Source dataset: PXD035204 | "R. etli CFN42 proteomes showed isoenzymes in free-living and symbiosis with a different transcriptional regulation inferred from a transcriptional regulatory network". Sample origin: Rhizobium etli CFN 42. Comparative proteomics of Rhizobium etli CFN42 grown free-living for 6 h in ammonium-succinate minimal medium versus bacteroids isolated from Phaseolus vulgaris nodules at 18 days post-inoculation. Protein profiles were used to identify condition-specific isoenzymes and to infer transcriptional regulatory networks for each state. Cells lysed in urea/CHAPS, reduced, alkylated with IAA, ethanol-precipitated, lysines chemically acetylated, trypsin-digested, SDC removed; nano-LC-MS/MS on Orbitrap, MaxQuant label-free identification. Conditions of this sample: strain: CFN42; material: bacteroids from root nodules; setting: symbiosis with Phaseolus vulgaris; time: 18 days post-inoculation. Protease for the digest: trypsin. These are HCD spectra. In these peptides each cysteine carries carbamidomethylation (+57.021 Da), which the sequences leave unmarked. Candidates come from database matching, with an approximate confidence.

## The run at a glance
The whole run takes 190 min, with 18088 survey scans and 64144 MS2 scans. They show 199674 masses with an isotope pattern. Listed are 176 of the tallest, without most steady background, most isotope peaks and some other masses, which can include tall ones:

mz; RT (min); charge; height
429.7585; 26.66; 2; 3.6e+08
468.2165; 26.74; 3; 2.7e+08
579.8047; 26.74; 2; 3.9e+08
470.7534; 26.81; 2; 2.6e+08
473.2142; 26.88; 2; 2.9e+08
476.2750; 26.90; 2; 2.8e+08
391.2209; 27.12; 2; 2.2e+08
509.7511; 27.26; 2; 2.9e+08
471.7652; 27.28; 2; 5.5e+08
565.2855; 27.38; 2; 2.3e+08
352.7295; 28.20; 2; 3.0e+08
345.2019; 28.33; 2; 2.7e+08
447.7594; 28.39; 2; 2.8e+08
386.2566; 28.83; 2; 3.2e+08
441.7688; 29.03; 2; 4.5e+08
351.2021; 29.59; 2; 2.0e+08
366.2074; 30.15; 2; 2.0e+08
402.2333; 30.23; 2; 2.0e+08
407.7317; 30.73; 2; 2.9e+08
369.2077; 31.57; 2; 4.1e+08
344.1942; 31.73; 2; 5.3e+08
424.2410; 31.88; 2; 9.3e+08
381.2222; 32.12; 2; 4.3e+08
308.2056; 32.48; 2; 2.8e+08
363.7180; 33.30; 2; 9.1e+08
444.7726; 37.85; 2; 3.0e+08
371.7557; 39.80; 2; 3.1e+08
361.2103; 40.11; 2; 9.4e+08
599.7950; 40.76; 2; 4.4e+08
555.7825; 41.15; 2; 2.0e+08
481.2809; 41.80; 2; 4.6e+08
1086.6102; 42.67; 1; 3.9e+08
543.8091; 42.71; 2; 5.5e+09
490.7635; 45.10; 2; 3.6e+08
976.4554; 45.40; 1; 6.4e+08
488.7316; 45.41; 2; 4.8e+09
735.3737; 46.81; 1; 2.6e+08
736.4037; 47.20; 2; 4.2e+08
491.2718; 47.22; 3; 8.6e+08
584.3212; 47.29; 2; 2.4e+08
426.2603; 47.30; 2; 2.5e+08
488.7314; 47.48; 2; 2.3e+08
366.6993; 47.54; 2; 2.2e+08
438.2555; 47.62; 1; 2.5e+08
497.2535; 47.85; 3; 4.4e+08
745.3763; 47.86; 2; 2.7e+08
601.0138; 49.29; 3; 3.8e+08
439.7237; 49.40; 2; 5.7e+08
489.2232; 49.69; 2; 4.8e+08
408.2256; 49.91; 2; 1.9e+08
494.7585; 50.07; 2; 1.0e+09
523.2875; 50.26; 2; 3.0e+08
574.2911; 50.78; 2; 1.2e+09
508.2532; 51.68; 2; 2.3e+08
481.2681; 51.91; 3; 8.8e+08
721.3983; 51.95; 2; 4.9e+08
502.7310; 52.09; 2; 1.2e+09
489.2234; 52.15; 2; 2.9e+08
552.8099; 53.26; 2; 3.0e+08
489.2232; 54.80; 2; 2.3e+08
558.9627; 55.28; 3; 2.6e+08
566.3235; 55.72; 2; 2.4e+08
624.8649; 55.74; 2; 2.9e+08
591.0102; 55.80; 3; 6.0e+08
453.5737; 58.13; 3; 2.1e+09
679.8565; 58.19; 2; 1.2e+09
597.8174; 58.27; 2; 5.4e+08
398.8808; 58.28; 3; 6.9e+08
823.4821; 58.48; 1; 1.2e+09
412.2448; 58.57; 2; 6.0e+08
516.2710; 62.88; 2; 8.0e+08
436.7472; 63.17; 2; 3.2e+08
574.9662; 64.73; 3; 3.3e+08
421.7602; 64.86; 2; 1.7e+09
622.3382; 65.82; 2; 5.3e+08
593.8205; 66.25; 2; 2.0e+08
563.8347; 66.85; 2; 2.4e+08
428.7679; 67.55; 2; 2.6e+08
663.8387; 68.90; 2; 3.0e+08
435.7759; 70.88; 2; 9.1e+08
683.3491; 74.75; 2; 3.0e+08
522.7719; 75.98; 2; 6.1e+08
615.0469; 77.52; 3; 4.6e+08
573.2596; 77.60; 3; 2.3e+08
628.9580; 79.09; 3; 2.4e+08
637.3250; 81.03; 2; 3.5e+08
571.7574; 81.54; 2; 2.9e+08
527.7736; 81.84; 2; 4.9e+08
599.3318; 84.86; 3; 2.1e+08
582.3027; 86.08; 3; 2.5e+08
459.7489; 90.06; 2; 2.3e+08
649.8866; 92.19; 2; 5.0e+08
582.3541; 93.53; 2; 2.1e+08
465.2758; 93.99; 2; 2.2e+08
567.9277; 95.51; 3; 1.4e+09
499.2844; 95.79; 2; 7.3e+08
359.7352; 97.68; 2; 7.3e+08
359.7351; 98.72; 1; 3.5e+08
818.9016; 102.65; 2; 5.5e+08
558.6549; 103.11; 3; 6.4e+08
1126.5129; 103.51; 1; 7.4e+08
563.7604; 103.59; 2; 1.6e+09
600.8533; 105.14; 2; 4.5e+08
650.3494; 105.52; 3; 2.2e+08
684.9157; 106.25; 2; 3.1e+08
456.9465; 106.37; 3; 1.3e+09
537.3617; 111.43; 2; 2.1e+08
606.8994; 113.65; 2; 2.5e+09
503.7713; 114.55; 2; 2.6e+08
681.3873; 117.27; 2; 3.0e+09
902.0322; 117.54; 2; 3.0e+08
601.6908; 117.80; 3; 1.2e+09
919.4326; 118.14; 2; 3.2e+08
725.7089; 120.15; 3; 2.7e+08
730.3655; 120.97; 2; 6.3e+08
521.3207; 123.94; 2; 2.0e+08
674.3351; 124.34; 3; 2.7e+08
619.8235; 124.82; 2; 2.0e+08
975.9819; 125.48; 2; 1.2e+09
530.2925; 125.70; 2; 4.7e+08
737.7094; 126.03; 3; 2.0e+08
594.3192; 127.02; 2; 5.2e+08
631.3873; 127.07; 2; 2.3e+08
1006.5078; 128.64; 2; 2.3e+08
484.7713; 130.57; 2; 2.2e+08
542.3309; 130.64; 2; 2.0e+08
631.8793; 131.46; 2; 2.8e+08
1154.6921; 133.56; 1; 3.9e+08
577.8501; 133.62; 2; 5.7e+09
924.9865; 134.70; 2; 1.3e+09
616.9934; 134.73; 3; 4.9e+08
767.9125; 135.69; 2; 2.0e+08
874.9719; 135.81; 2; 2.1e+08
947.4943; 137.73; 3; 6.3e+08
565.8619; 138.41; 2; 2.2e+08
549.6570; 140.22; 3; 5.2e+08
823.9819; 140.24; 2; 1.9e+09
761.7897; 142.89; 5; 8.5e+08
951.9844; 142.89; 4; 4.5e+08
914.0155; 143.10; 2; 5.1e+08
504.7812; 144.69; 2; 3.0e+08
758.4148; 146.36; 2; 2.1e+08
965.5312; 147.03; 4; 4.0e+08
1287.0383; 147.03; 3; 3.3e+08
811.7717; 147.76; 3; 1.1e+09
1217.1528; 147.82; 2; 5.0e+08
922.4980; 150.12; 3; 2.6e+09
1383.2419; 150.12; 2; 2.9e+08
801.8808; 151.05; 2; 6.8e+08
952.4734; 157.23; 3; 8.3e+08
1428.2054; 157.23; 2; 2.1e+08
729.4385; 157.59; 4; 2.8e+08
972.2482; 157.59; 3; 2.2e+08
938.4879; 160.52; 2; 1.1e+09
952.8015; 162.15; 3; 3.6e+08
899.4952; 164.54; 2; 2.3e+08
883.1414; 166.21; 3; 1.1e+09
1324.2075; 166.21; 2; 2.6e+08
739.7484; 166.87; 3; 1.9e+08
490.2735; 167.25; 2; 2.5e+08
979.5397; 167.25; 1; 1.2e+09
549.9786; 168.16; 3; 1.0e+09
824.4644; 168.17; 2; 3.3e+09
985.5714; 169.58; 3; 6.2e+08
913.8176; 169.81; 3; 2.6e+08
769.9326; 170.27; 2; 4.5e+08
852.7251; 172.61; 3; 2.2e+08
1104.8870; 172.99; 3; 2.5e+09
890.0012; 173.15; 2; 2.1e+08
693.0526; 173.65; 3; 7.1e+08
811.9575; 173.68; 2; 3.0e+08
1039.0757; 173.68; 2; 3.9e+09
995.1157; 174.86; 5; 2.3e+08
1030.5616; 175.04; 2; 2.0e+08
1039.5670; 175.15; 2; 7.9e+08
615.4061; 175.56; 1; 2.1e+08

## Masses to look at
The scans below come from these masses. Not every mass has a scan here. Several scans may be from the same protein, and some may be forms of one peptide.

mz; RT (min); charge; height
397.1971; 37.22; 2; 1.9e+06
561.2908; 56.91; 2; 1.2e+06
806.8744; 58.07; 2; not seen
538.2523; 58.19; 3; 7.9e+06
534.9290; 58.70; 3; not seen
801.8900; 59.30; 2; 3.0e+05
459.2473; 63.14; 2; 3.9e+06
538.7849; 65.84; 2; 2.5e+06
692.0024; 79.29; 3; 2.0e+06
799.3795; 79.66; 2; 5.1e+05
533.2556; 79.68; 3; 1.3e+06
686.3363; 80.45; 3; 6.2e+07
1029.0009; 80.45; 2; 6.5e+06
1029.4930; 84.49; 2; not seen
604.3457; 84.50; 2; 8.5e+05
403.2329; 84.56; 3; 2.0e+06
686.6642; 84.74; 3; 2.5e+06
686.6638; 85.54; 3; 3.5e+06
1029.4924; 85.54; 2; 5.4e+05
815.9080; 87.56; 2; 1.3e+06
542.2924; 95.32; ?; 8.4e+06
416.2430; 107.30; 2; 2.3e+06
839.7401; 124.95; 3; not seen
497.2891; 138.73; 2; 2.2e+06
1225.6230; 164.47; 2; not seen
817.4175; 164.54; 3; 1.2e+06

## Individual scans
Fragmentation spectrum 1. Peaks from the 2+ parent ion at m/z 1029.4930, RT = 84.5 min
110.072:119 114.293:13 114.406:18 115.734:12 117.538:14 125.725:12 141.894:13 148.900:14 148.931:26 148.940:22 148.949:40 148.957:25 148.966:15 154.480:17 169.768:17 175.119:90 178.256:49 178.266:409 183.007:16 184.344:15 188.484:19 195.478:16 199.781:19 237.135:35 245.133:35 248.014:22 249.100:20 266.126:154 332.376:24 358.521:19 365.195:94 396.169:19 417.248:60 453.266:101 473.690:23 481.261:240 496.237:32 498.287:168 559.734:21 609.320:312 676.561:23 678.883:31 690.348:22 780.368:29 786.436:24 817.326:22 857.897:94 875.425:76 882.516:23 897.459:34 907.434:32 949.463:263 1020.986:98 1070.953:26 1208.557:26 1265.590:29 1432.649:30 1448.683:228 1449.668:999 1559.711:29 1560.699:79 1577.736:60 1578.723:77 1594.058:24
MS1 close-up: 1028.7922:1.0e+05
Ions assigned: y1 = 175.12; y3 = 417.25; y6 = 690.35; y8 = 875.43; y11 = 1208.56; y12 = 1265.59; y14 = 1449.67; y15 = 1577.74; y16(2+) = 857.90; b2 = 245.13; b4 = 481.26; b5 = 609.32; y14-17 = 1432.65; y15-18 = 1559.71; y15-17 = 1560.70; y15-18(2+) = 780.37; a4 = 453.27; parent-17(2+) = 1020.99; int VH = 237.14; int HQ = 266.13; int VHQ = 365.20; int MVHQ = 496.24; immonium H = 110.07
Top hit: IMVHQPSGGFQ(deam)GQASDIER
Reliability: 0.95
Other candidates: n/a
Source protein: ATP-dependent Clp protease proteolytic subunit 2 (clpP2, Q2K9U7)

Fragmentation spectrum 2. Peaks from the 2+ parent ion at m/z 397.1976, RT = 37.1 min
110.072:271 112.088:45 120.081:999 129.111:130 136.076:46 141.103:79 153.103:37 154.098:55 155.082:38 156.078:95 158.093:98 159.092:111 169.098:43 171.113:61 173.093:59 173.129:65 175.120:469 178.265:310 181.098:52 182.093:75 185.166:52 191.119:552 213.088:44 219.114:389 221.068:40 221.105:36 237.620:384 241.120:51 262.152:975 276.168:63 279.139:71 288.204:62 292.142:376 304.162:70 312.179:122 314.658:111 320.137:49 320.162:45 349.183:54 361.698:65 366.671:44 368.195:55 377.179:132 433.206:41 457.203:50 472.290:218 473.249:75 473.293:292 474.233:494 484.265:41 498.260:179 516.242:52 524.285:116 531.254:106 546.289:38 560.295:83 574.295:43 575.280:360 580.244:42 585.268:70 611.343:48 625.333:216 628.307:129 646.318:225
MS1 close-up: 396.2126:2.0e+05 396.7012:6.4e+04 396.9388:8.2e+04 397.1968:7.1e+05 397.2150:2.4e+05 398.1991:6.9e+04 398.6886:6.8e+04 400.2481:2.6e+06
Ions assigned: y1 = 175.12; y2 = 262.15; y3 = 377.18; y4 = 474.23; y4(2+) = 237.62; y5 = 575.28; y6 = 646.32; b2 = 219.11; b3 = 320.16; y1-17 = 158.09; y4-17 = 457.20; y5-18(2+) = 279.14; y6-18 = 628.31; y6-18(2+) = 314.66; a2 = 191.12; int AT-18 = 155.08; int AT = 173.09; int PN(deam) = 213.09; immonium R-17 = 112.09; immonium F = 120.08
Top hit: FATPN(deam)SR
Reliability: 0.99
Other candidates: n/a
Source protein: ATP-dependent Clp protease proteolytic subunit 2 (clpP2, Q2K9U7)

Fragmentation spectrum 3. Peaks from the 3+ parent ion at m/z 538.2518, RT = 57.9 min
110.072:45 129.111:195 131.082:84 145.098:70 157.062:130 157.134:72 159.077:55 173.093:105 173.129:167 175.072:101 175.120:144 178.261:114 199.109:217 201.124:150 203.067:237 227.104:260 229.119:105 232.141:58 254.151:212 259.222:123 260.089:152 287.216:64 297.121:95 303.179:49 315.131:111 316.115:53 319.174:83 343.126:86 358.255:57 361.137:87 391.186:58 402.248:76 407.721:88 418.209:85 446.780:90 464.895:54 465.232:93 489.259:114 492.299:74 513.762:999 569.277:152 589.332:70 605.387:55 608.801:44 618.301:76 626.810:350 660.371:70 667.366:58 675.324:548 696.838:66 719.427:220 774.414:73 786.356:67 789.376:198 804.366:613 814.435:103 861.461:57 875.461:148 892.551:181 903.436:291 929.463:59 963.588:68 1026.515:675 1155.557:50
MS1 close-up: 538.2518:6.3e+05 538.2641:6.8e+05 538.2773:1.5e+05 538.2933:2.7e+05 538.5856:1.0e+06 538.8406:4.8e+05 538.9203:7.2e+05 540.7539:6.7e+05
Ions assigned: y1 = 175.12; y3 = 402.25; y5 = 667.37; y6 = 814.44; y6(2+) = 407.72; y7 = 929.46; y7(2+) = 465.23; y8 = 1026.52; y8(2+) = 513.76; y9 = 1155.56; y10(2+) = 626.81; b2 = 203.07; b3 = 260.09; b4 = 361.14; y9-18(2+) = 569.28; y10-17(2+) = 618.30; y12-18(2+) = 696.84; b4-18 = 343.13; a2 = 175.07; immonium H = 110.07
Top hit: SDGTPEPDFQHQVR
Reliability: 0.99
Other candidates: n/a
Source protein: Probable translation initiation inhibitor protein (RHE_CH00602, Q2KCL8)
Looks chimeric with: SLTNAELATR [z=2] - b2 = 201.12; y5 = 589.33; y6 = 660.37; y7 = 774.41; y8 = 875.46

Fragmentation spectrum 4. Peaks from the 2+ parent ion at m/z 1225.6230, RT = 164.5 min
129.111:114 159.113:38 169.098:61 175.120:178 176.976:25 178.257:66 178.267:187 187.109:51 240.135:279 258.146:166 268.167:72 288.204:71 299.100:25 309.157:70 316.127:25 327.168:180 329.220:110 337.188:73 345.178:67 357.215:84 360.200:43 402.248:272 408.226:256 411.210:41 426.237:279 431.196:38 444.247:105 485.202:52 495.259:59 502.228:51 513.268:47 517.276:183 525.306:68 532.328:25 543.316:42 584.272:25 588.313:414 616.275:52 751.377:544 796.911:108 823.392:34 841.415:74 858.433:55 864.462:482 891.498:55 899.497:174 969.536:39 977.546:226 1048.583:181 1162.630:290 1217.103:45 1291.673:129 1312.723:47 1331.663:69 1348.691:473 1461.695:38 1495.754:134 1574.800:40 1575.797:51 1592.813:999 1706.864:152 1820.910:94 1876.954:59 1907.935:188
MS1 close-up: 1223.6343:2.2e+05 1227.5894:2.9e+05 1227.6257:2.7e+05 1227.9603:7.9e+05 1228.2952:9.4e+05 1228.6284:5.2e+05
Ions assigned: y1 = 175.12; y2 = 288.20; y3 = 402.25; y4 = 517.28; y5 = 588.31; y6 = 751.38; y7 = 864.46; y8 = 977.55; y9 = 1048.58; y10 = 1162.63; y11 = 1291.67; y12 = 1348.69; y13 = 1495.75; y14 = 1592.81; y14(2+) = 796.91; y15 = 1706.86; y16 = 1820.91; y17 = 1907.94; b2 = 187.11; b3 = 258.15; b4 = 357.22; b5 = 444.25; b6 = 543.32; b9 = 858.43; y12-17 = 1331.66; y14-18 = 1574.80; y14-17 = 1575.80; b2-18 = 169.10; b3-18 = 240.14; b5-18 = 426.24; b6-18 = 525.31; b9-17 = 841.42; a2 = 159.11; a4 = 329.22; parent-17(2+) = 1217.10; int SNN = 316.13; int SAVS = 345.18; int PFGE = 431.20; int PFGENA = 616.28
Top hit: VSAVSVSNNPFGENALLYADNLR
Reliability: 0.99
Other candidates: n/a
Source protein: Probable diacylglycerol kinase protein (RHE_CH01314, Q2KAL7)

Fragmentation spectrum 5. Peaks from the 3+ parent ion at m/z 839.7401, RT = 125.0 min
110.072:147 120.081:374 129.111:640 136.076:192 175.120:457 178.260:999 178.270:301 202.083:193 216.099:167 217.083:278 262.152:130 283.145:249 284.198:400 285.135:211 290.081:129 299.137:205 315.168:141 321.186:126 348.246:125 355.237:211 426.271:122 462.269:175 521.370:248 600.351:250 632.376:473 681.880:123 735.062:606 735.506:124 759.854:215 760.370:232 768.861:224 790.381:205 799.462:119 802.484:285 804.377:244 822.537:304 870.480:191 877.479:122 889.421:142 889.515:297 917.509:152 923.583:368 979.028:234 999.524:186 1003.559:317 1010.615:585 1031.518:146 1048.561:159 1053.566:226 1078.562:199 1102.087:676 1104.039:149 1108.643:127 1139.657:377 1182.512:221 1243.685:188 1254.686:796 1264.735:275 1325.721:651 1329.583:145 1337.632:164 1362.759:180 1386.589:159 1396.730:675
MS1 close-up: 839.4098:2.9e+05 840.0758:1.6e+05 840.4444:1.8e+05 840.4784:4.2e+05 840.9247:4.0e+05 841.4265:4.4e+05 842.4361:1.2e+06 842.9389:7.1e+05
Ions assigned: y1 = 175.12; y2 = 262.15; y4 = 462.27; y6 = 632.38; y8 = 802.48; y9 = 889.52; y10 = 1003.56; y21(2+) = 1104.04; b10 = 1182.51; b11 = 1329.58; a2 = 283.15; int LGL = 284.20; int SGLG = 315.17; immonium F = 120.08; immonium Y = 136.08
Top hit: FYTDRPESEGFGQNSGLGLSISR
Reliability: 0.99
Other candidates: n/a
Source protein: histidine kinase (chvG, Q2KE68)

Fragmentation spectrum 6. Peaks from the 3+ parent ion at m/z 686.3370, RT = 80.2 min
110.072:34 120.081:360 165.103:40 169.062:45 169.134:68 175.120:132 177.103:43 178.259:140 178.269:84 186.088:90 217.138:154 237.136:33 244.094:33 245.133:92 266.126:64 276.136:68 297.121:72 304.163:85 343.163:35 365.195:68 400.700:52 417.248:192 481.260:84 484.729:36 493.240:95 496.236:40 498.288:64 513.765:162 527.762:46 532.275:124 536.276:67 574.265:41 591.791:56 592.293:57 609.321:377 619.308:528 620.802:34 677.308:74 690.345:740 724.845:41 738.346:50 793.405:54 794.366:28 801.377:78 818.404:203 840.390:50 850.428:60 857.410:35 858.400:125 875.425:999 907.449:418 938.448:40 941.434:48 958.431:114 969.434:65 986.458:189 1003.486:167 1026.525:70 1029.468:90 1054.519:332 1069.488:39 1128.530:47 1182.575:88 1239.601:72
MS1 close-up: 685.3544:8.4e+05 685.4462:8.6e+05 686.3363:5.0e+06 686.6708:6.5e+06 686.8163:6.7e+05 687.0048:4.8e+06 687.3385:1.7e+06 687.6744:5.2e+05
Compared with scan 1, the neutral mass is about 0.98 Da lighter. The peaks in common include scan 1's b2, b4, b5, y1, y3, y6 and y8. Shifted by that mass, divided by the ion's charge: that scan's y16(2+) to 857.41.
Ions assigned: y1 = 175.12; y2 = 304.16; y3 = 417.25; y4 = 532.28; y5 = 619.31; y6 = 690.35; y7 = 818.40; y8 = 875.43; y9 = 1003.49; y14(2+) = 724.85; y16(2+) = 857.41; b2 = 245.13; b4 = 481.26; b5 = 609.32; b7 = 793.41; b8 = 850.43; b9 = 907.45; b10 = 1054.52; b10(2+) = 527.76; b11 = 1182.58; b11(2+) = 591.79; b12 = 1239.60; y7-17 = 801.38; y7-18(2+) = 400.70; y8-17 = 858.40; y9-17 = 986.46; y9-18(2+) = 493.24; b5-17 = 592.29; a2 = 217.14; a10 = 1026.53; int QG = 186.09; int VH = 237.14; int HQ = 266.13; int FQ = 276.14; int VHQ = 365.20; int MVHQ = 496.24; int PSGGFQ = 574.27; immonium H = 110.07; immonium F = 120.08
Top hit: IMVHQPSGGFQGQASDIER
Reliability: 0.99
Other candidates: n/a
Source protein: ATP-dependent Clp protease proteolytic subunit 2 (clpP2, Q2K9U7)

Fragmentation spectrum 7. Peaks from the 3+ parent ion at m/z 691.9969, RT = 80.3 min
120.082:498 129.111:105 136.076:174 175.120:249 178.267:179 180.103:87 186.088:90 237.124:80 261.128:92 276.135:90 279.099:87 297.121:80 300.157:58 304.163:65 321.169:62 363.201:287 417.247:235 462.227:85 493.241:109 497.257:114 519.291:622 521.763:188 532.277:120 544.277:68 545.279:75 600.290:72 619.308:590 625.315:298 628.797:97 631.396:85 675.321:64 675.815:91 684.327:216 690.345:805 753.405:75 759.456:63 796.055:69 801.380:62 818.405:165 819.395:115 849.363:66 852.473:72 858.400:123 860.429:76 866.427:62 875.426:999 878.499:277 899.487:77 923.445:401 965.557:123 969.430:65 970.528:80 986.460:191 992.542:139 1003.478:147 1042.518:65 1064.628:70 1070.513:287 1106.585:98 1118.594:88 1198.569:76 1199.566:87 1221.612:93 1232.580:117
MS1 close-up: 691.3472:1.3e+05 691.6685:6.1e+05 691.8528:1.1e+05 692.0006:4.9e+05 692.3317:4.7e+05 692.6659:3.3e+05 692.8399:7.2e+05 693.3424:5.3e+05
Ions assigned: y1 = 175.12; y2 = 304.16; y3 = 417.25; y4 = 532.28; y5 = 619.31; y6 = 690.35; y7 = 818.41; y8 = 875.43; y9 = 1003.48; b2 = 261.13; b4 = 497.26; b5 = 625.32; b8 = 866.43; b9 = 923.45; b9(2+) = 462.23; b10 = 1070.51; b11 = 1198.57; y7-17 = 801.38; y8-17 = 858.40; y9-17 = 986.46; y9-18(2+) = 493.24; a10 = 1042.52; int QG = 186.09; int FQ = 276.14; immonium F = 120.08; b11 iso1 = 1199.57
Top hit: IM(ox)VHQPSGGFQGQASDIER selected as M+1
Reliability: 0.60
Other candidates: IM(ox)VHQPSGGFQ(deam)GQASDIER, 0.30
Deamidation and a 13C precursor both add about 1 Da.
Source protein: ATP-dependent Clp protease proteolytic subunit 2 (clpP2, Q2K9U7)

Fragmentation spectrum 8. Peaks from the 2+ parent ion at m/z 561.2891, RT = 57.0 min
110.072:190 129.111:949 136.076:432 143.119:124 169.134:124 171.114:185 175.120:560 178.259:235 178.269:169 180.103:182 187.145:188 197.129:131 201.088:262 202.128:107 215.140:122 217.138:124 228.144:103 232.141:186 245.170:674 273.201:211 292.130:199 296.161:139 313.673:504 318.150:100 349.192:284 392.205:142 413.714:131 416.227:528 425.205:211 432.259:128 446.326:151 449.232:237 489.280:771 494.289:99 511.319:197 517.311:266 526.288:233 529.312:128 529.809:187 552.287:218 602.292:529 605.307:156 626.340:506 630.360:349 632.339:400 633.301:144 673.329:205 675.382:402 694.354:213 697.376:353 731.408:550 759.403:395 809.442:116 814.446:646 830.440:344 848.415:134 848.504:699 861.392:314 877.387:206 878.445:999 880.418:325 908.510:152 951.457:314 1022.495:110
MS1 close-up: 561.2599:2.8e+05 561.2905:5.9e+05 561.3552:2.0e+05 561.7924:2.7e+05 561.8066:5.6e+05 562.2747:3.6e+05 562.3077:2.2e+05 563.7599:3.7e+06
Ions assigned: y1 = 175.12; y4 = 432.26; y5 = 489.28; y6 = 626.34; y6(2+) = 313.67; y7 = 697.38; y7(2+) = 349.19; y8(2+) = 413.71; y9(2+) = 449.23; b3 = 296.16; b4 = 425.21; b6 = 633.30; a2 = 197.13; a6 = 605.31; parent-18(2+) = 552.29; immonium H = 110.07
Top hit: (pyro)-QIAEAHGGSLR
Reliability: 0.90
Other candidates: n/a
Source protein: histidine kinase (chvG, Q2KE68)

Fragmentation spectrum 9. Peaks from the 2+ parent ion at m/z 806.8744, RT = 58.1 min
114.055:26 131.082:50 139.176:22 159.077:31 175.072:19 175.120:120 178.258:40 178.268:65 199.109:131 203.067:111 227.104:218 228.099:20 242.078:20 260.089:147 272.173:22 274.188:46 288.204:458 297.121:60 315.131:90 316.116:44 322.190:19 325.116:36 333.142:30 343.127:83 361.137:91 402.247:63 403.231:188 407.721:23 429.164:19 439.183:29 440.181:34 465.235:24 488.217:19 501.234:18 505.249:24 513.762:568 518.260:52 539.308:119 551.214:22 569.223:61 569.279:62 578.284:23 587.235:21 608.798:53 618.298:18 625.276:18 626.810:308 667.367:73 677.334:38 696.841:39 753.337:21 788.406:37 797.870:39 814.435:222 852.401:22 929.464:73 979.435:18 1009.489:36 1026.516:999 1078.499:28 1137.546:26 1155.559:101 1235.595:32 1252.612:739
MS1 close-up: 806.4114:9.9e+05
Same neutral mass as scan 3, at another charge and at about the same time. Recurring here: scan 3's y5, y6, y7, y7(2+), y8, y8(2+), y9 and y10(2+).
Ions assigned: y1 = 175.12; y2 = 274.19; y3 = 402.25; y4 = 539.31; y5 = 667.37; y6 = 814.44; y7 = 929.46; y7(2+) = 465.24; y8 = 1026.52; y8(2+) = 513.76; y9 = 1155.56; y9(2+) = 578.28; y10 = 1252.61; y10(2+) = 626.81; y11(2+) = 677.33; b2 = 203.07; b3 = 260.09; b4 = 361.14; b6 = 587.24; y8-17 = 1009.49; y8-17(2+) = 505.25; y9-18 = 1137.55; y9-18(2+) = 569.28; y10-17 = 1235.60; y10-17(2+) = 618.30; y12-18(2+) = 696.84; b3-18 = 242.08; b4-18 = 343.13; b5-18 = 440.18; b6-18 = 569.22; a2 = 175.07; a4 = 333.14; parent-18(2+) = 797.87; int GT-28 = 131.08; int GT = 159.08; int TP = 199.11; int PE = 227.10; int PEPD = 439.18; int PDFQ = 488.22; int PDFQH = 625.28; int PDFQHQ = 753.34
Top hit: SDGTPEPDFQHQVR
Reliability: 0.99
Other candidates: n/a
Source protein: Probable translation initiation inhibitor protein (RHE_CH00602, Q2KCL8)

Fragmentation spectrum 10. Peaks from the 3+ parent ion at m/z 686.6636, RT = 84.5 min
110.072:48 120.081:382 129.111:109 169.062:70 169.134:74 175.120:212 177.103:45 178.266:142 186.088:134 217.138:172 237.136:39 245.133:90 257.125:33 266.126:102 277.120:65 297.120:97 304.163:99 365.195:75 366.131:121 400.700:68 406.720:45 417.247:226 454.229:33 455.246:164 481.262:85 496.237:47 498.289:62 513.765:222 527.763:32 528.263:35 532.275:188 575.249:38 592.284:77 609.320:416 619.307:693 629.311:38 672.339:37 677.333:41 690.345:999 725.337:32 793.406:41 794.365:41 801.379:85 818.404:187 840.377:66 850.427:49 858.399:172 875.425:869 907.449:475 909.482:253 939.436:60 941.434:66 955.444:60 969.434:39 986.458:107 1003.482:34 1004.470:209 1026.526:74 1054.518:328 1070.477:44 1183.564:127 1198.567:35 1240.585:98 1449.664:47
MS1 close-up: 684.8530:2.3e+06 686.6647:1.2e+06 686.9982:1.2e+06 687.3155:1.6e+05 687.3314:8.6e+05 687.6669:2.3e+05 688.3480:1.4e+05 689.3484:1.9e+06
Same neutral mass as scan 1, at another charge and at about the same time. Shared peaks include that scan's b2, b4, b5, y1, y3, y6, y8 and y14.
Ions assigned: y1 = 175.12; y2 = 304.16; y3 = 417.25; y4 = 532.28; y5 = 619.31; y6 = 690.35; y7 = 818.40; y8 = 875.43; y9 = 1004.47; y14 = 1449.66; y14(2+) = 725.34; b2 = 245.13; b4 = 481.26; b5 = 609.32; b7 = 793.41; b8 = 850.43; b9 = 907.45; b9(2+) = 454.23; b10 = 1054.52; b10(2+) = 527.76; b11 = 1183.56; b11(2+) = 592.28; b12 = 1240.59; y6-18 = 672.34; y7-17 = 801.38; y7-18(2+) = 400.70; y8-17 = 858.40; y9-18 = 986.46; a2 = 217.14; a10 = 1026.53; int GQ = 186.09; int VH = 237.14; int GQA = 257.13; int HQ = 266.13; int FQ(deam) = 277.12; int VHQ = 365.20; int MVHQ = 496.24; int PSGGFQ(deam) = 575.25; immonium H = 110.07; immonium F = 120.08; b10(2+) iso1 = 528.26
Top hit: IMVHQPSGGFQ(deam)GQASDIER
Reliability: 0.99
Other candidates: n/a
Source protein: ATP-dependent Clp protease proteolytic subunit 2 (clpP2, Q2K9U7)

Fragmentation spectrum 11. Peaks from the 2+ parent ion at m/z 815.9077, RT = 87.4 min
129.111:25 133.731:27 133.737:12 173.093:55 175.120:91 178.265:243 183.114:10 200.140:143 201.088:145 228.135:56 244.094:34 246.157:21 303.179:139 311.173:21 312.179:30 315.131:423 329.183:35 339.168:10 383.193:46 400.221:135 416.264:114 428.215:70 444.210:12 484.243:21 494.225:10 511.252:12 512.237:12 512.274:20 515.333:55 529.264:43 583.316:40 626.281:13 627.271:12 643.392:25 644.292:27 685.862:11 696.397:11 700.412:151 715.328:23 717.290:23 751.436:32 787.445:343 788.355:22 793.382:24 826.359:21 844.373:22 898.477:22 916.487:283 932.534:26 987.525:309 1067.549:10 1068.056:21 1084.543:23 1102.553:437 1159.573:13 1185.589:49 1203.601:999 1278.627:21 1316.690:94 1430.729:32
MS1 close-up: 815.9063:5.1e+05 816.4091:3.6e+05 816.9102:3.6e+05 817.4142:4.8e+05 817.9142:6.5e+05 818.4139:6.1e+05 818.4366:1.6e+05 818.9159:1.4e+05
Ions assigned: y1 = 175.12; y2 = 246.16; y3 = 303.18; y4 = 416.26; y5 = 515.33; y6 = 643.39; y7 = 700.41; y8 = 787.45; y9 = 916.49; y10 = 987.53; y11 = 1102.55; y12 = 1203.60; y13 = 1316.69; y14 = 1430.73; b2 = 201.09; b3 = 315.13; b4 = 428.22; b5 = 529.26; b6 = 644.29; b7 = 715.33; b8 = 844.37; y9-18 = 898.48; y11-18 = 1084.54; y12-18 = 1185.59; b5-18 = 511.25; b5-17 = 512.24; b6-18 = 626.28; b6-17 = 627.27; b8-18 = 826.36; a2 = 173.09; a4 = 400.22; int NI-28 = 200.14; int NI = 228.14; int EN = 244.09; int NIT-18 = 311.17; int NIT = 329.18; int NITD = 444.21
Top hit: AENITDAESGQVLGAR
Reliability: 0.99
Other candidates: n/a
Source protein: histidine kinase (chvG, Q2KE68)

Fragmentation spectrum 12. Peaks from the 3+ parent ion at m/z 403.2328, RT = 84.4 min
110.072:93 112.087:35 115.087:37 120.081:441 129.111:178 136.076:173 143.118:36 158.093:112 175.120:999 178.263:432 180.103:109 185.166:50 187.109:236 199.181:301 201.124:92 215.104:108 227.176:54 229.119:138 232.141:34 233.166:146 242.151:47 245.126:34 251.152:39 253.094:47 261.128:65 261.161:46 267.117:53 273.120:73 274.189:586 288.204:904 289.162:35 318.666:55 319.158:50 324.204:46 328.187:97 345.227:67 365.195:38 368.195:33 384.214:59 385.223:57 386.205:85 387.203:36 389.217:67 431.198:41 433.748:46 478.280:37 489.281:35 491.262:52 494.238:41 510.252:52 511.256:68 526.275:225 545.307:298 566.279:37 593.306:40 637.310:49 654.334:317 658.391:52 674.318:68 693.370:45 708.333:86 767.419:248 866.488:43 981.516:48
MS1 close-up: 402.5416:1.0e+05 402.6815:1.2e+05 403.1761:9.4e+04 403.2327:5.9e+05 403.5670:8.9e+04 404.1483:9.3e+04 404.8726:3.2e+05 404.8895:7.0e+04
Ions assigned: y1 = 175.12; y2 = 274.19; y3 = 389.22; y4 = 526.28; y5 = 654.33; y6 = 767.42; y6(2+) = 384.21; y7 = 866.49; y7(2+) = 433.75; y8 = 981.52; y8(2+) = 491.26; b2 = 227.18; y1-17 = 158.09; y5-17 = 637.31; y5-18(2+) = 318.67; y5-17(2+) = 319.16; a2 = 199.18; int DV-28 = 187.11; int LD-28 = 201.12; int DV = 215.10; int LD = 229.12; int IQ = 242.15; int HD = 253.09; int LDV = 328.19; int VIQH = 478.28; int IQHD = 494.24; immonium H = 110.07; immonium R-17 = 112.09
Top hit: LLDVIQHDVR
Reliability: 0.99
Other candidates: n/a
Source protein: histidine kinase (chvG, Q2KE68)

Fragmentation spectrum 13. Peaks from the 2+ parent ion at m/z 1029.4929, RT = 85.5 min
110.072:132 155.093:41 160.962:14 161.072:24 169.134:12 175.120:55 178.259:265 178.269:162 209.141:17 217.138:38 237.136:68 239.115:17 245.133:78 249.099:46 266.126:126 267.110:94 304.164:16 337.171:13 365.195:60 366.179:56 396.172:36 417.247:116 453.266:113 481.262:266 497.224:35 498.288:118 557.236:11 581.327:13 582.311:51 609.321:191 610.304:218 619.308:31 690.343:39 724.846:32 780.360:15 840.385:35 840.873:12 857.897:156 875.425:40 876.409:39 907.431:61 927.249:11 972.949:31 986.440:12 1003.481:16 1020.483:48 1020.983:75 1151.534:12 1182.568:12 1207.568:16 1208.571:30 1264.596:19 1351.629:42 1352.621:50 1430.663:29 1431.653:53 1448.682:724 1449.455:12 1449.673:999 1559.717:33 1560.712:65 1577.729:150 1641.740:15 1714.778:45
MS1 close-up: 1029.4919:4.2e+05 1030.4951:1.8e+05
Same precursor as scan 1. A modification may sit on another residue here, which would move the fragments between the two sites. Shared peaks include scan 1's b2, b4, y1, y3, y6, y8, y15 and y16(2+).
Ions assigned: y1 = 175.12; y2 = 304.16; y3 = 417.25; y5 = 619.31; y6 = 690.34; y8 = 875.43; y9 = 1003.48; y11 = 1207.57; y12 = 1264.60; y13 = 1351.63; y14 = 1448.68; y14(2+) = 724.85; y15 = 1577.73; y16 = 1714.78; y16(2+) = 857.90; y17(2+) = 907.43; y18(2+) = 972.95; b2 = 245.13; b4 = 481.26; b5 = 610.30; b16 = 1641.74; y14-18 = 1430.66; y14-17 = 1431.65; y15-18 = 1559.72; y15-17 = 1560.71; y15-18(2+) = 780.36; a2 = 217.14; a4 = 453.27; a5 = 582.31; parent-18(2+) = 1020.48; parent-17(2+) = 1020.98; int VH-28 = 209.14; int VH = 237.14; int HQ(deam)-28 = 239.12; int HQ(deam) = 267.11; int VHQ(deam) = 366.18; immonium H = 110.07
Top hit: IMVHQ(deam)PSGGFQGQASDIER
Reliability: 0.99
Other candidates: n/a
Source protein: ATP-dependent Clp protease proteolytic subunit 2 (clpP2, Q2K9U7)

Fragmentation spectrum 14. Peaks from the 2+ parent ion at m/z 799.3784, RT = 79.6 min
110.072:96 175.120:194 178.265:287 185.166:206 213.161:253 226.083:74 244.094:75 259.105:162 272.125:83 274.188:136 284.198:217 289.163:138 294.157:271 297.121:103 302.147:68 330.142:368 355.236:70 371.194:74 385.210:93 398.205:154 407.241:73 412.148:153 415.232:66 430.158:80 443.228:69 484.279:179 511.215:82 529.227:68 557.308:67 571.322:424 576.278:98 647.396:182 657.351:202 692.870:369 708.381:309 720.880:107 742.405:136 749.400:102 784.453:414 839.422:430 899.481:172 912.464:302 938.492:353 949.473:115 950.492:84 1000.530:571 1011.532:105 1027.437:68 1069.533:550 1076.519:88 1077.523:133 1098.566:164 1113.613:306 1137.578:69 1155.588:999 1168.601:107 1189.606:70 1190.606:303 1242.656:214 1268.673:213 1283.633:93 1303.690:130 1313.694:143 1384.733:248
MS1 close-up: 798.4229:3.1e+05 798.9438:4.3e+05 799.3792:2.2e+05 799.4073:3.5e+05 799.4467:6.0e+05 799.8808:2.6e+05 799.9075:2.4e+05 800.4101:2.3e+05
Ions assigned: y1 = 175.12; y2 = 274.19; y5 = 571.32; y6 = 708.38; y7 = 839.42; y8 = 938.49; y9 = 1069.53; y10 = 1168.60; y11 = 1283.63; b2 = 244.09; b4 = 430.16; b5 = 529.23; b9 = 1027.44; b2-18 = 226.08; b3-18 = 297.12; b4-18 = 412.15; b5-18 = 511.22; immonium H = 110.07
Top hit: ENADVMVMHPAEVR
Reliability: 0.99
Other candidates: n/a
Source protein: Probable diacylglycerol kinase protein (RHE_CH01314, Q2KAL7)
Looks chimeric with: GVHIIQNCEVTGIR [z=2] - b3 = 294.16; b4 = 407.24; y9 = 1076.52; y10 = 1189.61

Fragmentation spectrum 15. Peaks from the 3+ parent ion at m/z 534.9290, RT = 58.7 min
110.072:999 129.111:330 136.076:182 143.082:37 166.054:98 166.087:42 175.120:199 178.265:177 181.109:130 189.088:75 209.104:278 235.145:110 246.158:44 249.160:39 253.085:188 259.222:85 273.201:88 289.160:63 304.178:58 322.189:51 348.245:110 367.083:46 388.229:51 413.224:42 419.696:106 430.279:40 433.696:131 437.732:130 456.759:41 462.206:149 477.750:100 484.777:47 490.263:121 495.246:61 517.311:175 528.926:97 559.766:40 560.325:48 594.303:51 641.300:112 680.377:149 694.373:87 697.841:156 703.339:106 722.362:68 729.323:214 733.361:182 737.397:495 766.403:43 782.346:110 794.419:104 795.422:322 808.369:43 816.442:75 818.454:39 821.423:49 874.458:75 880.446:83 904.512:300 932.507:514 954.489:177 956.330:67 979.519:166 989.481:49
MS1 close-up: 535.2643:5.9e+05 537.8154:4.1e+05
Ions assigned: y1 = 175.12; y4 = 430.28; y5 = 517.31; y6 = 680.38; y7 = 737.40; y8 = 874.46; y8(2+) = 437.73; y9 = 989.48; y9(2+) = 495.25; y10(2+) = 559.77; y11(2+) = 641.30; y12(2+) = 697.84; y13(2+) = 733.36; b2 = 209.10; b3 = 322.19; b6 = 729.32; b7(2+) = 433.70; b8(2+) = 462.21; b3-18 = 304.18; a2 = 181.11; parent-18(3+) = 528.93; int AA = 143.08; immonium H = 110.07; immonium Y = 136.08
Top hit: HALYEDHGYSAAIR
Reliability: 0.99
Other candidates: n/a
Source protein: Probable translation initiation inhibitor protein (RHE_CH00602, Q2KCL8)

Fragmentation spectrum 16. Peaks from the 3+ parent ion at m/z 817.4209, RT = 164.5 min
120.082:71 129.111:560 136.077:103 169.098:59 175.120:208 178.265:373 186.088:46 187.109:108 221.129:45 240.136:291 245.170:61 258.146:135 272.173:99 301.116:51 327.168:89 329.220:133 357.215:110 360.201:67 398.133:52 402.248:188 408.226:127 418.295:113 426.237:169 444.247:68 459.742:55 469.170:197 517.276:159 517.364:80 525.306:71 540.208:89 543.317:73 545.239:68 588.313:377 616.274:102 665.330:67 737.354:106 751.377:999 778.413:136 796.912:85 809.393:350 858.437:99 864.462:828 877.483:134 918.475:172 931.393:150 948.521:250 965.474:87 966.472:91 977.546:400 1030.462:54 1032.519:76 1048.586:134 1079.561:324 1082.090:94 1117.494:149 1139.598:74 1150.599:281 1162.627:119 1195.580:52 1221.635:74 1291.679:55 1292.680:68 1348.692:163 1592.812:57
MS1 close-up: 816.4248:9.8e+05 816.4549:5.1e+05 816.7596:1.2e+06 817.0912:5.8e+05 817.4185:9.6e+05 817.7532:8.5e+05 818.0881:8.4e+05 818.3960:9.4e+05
Same neutral mass as scan 4, at another charge and at about the same time. Recurring here: that scan's y7, y8, y9, y10, y11, y12, y14 and y14(2+).
Ions assigned: y1 = 175.12; y3 = 402.25; y4 = 517.28; y5 = 588.31; y6 = 751.38; y7 = 864.46; y8 = 977.55; y9 = 1048.59; y10 = 1162.63; y11 = 1291.68; y12 = 1348.69; y14 = 1592.81; y14(2+) = 796.91; b2 = 187.11; b3 = 258.15; b4 = 357.22; b5 = 444.25; b6 = 543.32; b9 = 858.44; b2-18 = 169.10; b3-18 = 240.14; b5-18 = 426.24; b6-18 = 525.31; a4 = 329.22; int PFGEN = 545.24; int PFGENA = 616.27; immonium F = 120.08; immonium Y = 136.08; y11 iso1 = 1292.68
Top hit: VSAVSVSNNPFGENALLYADNLR
Reliability: 0.99
Other candidates: n/a
Source protein: Probable diacylglycerol kinase protein (RHE_CH01314, Q2KAL7)
Looks chimeric with: QGDNAAMAVIEFVDR [z=2] - b2 = 186.09; b3 = 301.12; y5 = 665.33; y6 = 778.41; y7 = 877.48; y8 = 948.52; y9 = 1079.56; y10 = 1150.60; y11 = 1221.64

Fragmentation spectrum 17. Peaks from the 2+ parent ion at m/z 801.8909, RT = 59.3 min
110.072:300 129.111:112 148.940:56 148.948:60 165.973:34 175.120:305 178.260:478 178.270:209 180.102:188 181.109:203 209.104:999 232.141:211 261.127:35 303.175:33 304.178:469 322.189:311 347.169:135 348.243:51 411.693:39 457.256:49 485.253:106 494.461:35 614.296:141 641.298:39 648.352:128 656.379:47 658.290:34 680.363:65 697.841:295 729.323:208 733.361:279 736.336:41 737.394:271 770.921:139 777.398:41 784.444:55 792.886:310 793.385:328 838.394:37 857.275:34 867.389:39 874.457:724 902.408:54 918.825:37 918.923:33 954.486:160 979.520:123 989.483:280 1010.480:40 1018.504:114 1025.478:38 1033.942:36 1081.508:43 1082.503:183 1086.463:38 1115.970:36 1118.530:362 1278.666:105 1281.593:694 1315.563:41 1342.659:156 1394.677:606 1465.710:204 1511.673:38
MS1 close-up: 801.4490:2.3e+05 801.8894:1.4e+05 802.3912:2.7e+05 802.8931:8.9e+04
Same neutral mass as scan 15, at another charge. Recurring here: scan 15's b6, y1, y7, y8, y9, y11(2+), y12(2+) and y13(2+).
Ions assigned: y1 = 175.12; y7 = 737.39; y8 = 874.46; y9 = 989.48; y10 = 1118.53; y11 = 1281.59; y11(2+) = 641.30; y12 = 1394.68; y12(2+) = 697.84; y13 = 1465.71; y13(2+) = 733.36; b2 = 209.10; b3 = 322.19; b4 = 485.25; b5 = 614.30; b6 = 729.32; b9 = 1086.46; b12(2+) = 658.29; b3-18 = 304.18; a2 = 181.11; a4 = 457.26; parent-18(2+) = 792.89; immonium H = 110.07; parent-18(2+) iso1 = 793.39
Top hit: HALYEDHGYSAAIR
Reliability: 0.99
Other candidates: n/a
Source protein: Probable translation initiation inhibitor protein (RHE_CH00602, Q2KCL8)

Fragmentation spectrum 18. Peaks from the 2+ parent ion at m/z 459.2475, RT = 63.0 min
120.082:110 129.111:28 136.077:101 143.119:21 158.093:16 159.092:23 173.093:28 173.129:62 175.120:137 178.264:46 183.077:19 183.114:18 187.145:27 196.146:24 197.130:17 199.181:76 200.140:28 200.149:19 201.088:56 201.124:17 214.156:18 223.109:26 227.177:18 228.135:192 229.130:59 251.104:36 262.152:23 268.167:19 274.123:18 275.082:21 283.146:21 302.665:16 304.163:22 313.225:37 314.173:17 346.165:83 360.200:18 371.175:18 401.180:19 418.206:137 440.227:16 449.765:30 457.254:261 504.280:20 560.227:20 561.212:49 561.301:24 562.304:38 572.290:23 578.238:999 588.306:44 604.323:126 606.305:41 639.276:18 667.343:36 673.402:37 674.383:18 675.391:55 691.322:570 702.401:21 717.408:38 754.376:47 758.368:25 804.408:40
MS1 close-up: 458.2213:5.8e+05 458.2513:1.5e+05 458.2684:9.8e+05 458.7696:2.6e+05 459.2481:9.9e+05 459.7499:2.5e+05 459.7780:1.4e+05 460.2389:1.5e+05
Ions assigned: y1 = 175.12; y3 = 360.20; y4 = 457.25; y4(2+) = 229.13; y5 = 604.32; y5(2+) = 302.67; y6 = 717.41; b2 = 201.09; b3 = 314.17; y1-17 = 158.09; y4-17 = 440.23; b2-18 = 183.08; a2 = 173.09; immonium F = 120.08
Top hit: EAIFPANR
Reliability: 0.98
Other candidates: n/a
Source protein: Probable translation initiation inhibitor protein (RHE_CH00602, Q2KCL8)

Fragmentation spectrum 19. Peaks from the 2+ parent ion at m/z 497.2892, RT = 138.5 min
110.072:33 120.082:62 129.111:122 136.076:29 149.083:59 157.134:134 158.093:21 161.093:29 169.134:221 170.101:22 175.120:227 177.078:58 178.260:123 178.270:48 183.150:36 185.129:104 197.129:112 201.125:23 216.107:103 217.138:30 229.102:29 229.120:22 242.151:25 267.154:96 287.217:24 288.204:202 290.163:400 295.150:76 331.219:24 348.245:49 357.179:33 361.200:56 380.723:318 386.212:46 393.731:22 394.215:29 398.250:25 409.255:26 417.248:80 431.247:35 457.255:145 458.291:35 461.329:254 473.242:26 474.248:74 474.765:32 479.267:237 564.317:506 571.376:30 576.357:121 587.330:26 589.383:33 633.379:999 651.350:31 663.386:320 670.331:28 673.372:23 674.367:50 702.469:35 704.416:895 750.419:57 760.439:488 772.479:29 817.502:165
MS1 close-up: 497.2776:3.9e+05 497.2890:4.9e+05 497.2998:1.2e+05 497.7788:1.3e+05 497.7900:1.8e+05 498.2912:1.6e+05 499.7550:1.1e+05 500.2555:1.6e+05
Ions assigned: nothing assigned
Top hit: not identified

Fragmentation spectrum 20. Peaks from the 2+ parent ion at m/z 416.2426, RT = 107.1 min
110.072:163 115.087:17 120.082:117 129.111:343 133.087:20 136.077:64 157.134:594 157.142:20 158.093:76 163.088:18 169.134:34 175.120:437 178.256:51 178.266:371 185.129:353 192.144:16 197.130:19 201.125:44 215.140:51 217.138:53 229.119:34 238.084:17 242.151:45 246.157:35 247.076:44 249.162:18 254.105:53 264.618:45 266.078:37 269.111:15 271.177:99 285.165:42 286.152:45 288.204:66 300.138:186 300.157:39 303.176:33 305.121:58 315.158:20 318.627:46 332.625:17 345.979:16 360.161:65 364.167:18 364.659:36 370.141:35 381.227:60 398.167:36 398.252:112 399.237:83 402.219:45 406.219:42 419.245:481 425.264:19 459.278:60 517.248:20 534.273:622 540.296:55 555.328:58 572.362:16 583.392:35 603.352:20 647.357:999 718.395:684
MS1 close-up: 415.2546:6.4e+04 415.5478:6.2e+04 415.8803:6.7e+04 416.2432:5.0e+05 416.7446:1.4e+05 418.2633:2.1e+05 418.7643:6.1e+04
Ions assigned: y1 = 175.12; y2 = 288.20; y3 = 419.25; y4 = 534.27; y5 = 647.36; y6 = 718.40; b2 = 185.13; y1-17 = 158.09; y2-17 = 271.18; y3-17 = 402.22; y4-17 = 517.25; a2 = 157.13; int ID-28 = 201.13; int ID = 229.12; int DM = 247.08; int AID = 300.16; int IDM = 360.16
Top hit: LAIDMLR
Reliability: 0.90
Other candidates: LALDMLR, 0.10
These differ only by I and L, which have the same mass.
Source protein: Probable diacylglycerol kinase protein (RHE_CH01314, Q2KAL7)

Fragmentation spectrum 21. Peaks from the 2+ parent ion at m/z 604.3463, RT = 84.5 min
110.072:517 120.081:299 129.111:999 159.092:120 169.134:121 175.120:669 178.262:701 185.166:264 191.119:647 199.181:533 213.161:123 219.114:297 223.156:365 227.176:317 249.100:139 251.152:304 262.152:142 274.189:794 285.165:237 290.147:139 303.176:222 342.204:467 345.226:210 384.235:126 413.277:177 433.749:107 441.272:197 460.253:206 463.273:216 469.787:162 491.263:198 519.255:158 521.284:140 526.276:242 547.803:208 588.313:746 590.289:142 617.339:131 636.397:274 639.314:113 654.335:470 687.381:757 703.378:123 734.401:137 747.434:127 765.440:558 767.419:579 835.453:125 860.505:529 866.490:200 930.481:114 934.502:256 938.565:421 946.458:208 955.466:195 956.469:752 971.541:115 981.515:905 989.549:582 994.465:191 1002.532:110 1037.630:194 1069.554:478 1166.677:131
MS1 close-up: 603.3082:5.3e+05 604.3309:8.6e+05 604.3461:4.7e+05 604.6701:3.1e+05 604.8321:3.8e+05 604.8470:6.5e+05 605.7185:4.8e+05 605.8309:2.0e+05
Same neutral mass as scan 12, in a different charge state and at about the same time. The peaks in common include that scan's y2, y4, y5, y6, y7, y7(2+), y8 and y8(2+).
Ions assigned: y1 = 175.12; y2 = 274.19; y4 = 526.28; y5 = 654.34; y6 = 767.42; y7 = 866.49; y7(2+) = 433.75; y8 = 981.52; y8(2+) = 491.26; y9(2+) = 547.80; b2 = 227.18; b3 = 342.20; b4 = 441.27; b8 = 934.50; a2 = 199.18; a4 = 413.28; immonium H = 110.07
Top hit: LLDVIQHDVR
Reliability: 0.99
Other candidates: n/a
Source protein: histidine kinase (chvG, Q2KE68)

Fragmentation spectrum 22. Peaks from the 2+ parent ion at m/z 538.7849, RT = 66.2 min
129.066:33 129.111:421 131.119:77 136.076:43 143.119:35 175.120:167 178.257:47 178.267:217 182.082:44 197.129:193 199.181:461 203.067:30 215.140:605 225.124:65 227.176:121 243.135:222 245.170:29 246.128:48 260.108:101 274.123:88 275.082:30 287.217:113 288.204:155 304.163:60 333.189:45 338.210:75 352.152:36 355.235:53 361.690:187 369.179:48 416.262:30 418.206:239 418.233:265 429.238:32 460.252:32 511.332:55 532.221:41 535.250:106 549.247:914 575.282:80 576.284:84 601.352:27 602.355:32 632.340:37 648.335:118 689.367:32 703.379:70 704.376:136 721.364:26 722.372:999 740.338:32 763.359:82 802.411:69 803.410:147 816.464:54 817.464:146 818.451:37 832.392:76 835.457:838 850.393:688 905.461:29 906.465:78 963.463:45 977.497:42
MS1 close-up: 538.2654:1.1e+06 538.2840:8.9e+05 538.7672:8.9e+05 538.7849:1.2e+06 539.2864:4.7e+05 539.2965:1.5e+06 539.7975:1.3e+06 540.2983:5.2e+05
Ions assigned: y1 = 175.12; y3 = 333.19; y5 = 535.25; y6 = 648.34; y7 = 763.36; y8 = 850.39; b2 = 227.18; b4 = 429.24; a2 = 199.18
Top hit: LISDISDASR
Reliability: 0.99
Other candidates: n/a
Source protein: histidine kinase (chvG, Q2KE68)

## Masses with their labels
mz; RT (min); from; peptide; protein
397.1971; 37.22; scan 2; FATPN(deam)SR; clpP2
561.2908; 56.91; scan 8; (pyro)-QIAEAHGGSLR; chvG
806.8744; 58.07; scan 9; SDGTPEPDFQHQVR; Probable translation initiation inhibitor protein (Q2KCL8)
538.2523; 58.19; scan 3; SDGTPEPDFQHQVR; Probable translation initiation inhibitor protein (Q2KCL8)
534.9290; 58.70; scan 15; HALYEDHGYSAAIR; Probable translation initiation inhibitor protein (Q2KCL8)
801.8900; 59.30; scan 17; HALYEDHGYSAAIR; Probable translation initiation inhibitor protein (Q2KCL8)
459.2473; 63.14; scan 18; EAIFPANR; Probable translation initiation inhibitor protein (Q2KCL8)
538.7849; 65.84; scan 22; LISDISDASR; chvG
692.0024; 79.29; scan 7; IM(ox)VHQPSGGFQGQASDIER selected as M+1 (uncertain); clpP2
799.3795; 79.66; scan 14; ENADVMVMHPAEVR; Probable diacylglycerol kinase protein (Q2KAL7)
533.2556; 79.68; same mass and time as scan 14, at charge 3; ENADVMVMHPAEVR; Probable diacylglycerol kinase protein (Q2KAL7)
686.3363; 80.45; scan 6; IMVHQPSGGFQGQASDIER; clpP2
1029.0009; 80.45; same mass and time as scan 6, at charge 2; IMVHQPSGGFQGQASDIER; clpP2
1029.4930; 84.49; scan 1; IMVHQPSGGFQ(deam)GQASDIER; clpP2
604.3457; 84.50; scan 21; LLDVIQHDVR; chvG
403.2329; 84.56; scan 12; LLDVIQHDVR; chvG
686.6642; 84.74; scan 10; IMVHQPSGGFQ(deam)GQASDIER; clpP2
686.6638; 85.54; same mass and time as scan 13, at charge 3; IMVHQ(deam)PSGGFQGQASDIER; clpP2
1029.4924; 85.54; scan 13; IMVHQ(deam)PSGGFQGQASDIER; clpP2
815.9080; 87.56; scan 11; AENITDAESGQVLGAR; chvG
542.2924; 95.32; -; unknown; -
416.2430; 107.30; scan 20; LAIDMLR; Probable diacylglycerol kinase protein (Q2KAL7)
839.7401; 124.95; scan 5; FYTDRPESEGFGQNSGLGLSISR; chvG
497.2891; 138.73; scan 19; unknown; -
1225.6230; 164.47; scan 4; VSAVSVSNNPFGENALLYADNLR; Probable diacylglycerol kinase protein (Q2KAL7)
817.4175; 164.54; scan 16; VSAVSVSNNPFGENALLYADNLR; Probable diacylglycerol kinase protein (Q2KAL7)

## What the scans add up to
- Scans 1, 2, 6, 7, 10 and 13: 2 peptides of ATP-dependent Clp protease proteolytic subunit 2 (clpP2, Q2K9U7). These scans cover residues 121-146 of its 209 residues.
- Scans 3, 9, 15, 17 and 18: 3 peptides of Probable translation initiation inhibitor protein (RHE_CH00602, Q2KCL8). These scans cover residues 5-26 and 41-54 of its 130 residues.
- Scans 4, 14, 16 and 20: 3 peptides of Probable diacylglycerol kinase protein (RHE_CH01314, Q2KAL7). These scans cover residues 192-214, 234-240 and 245-258 of its 314 residues.
- Scans 5, 8, 11, 12, 21 and 22: 5 peptides of histidine kinase (chvG, Q2KE68). These scans cover residues 411-420, 425-434 and 551-600 of its 611 residues.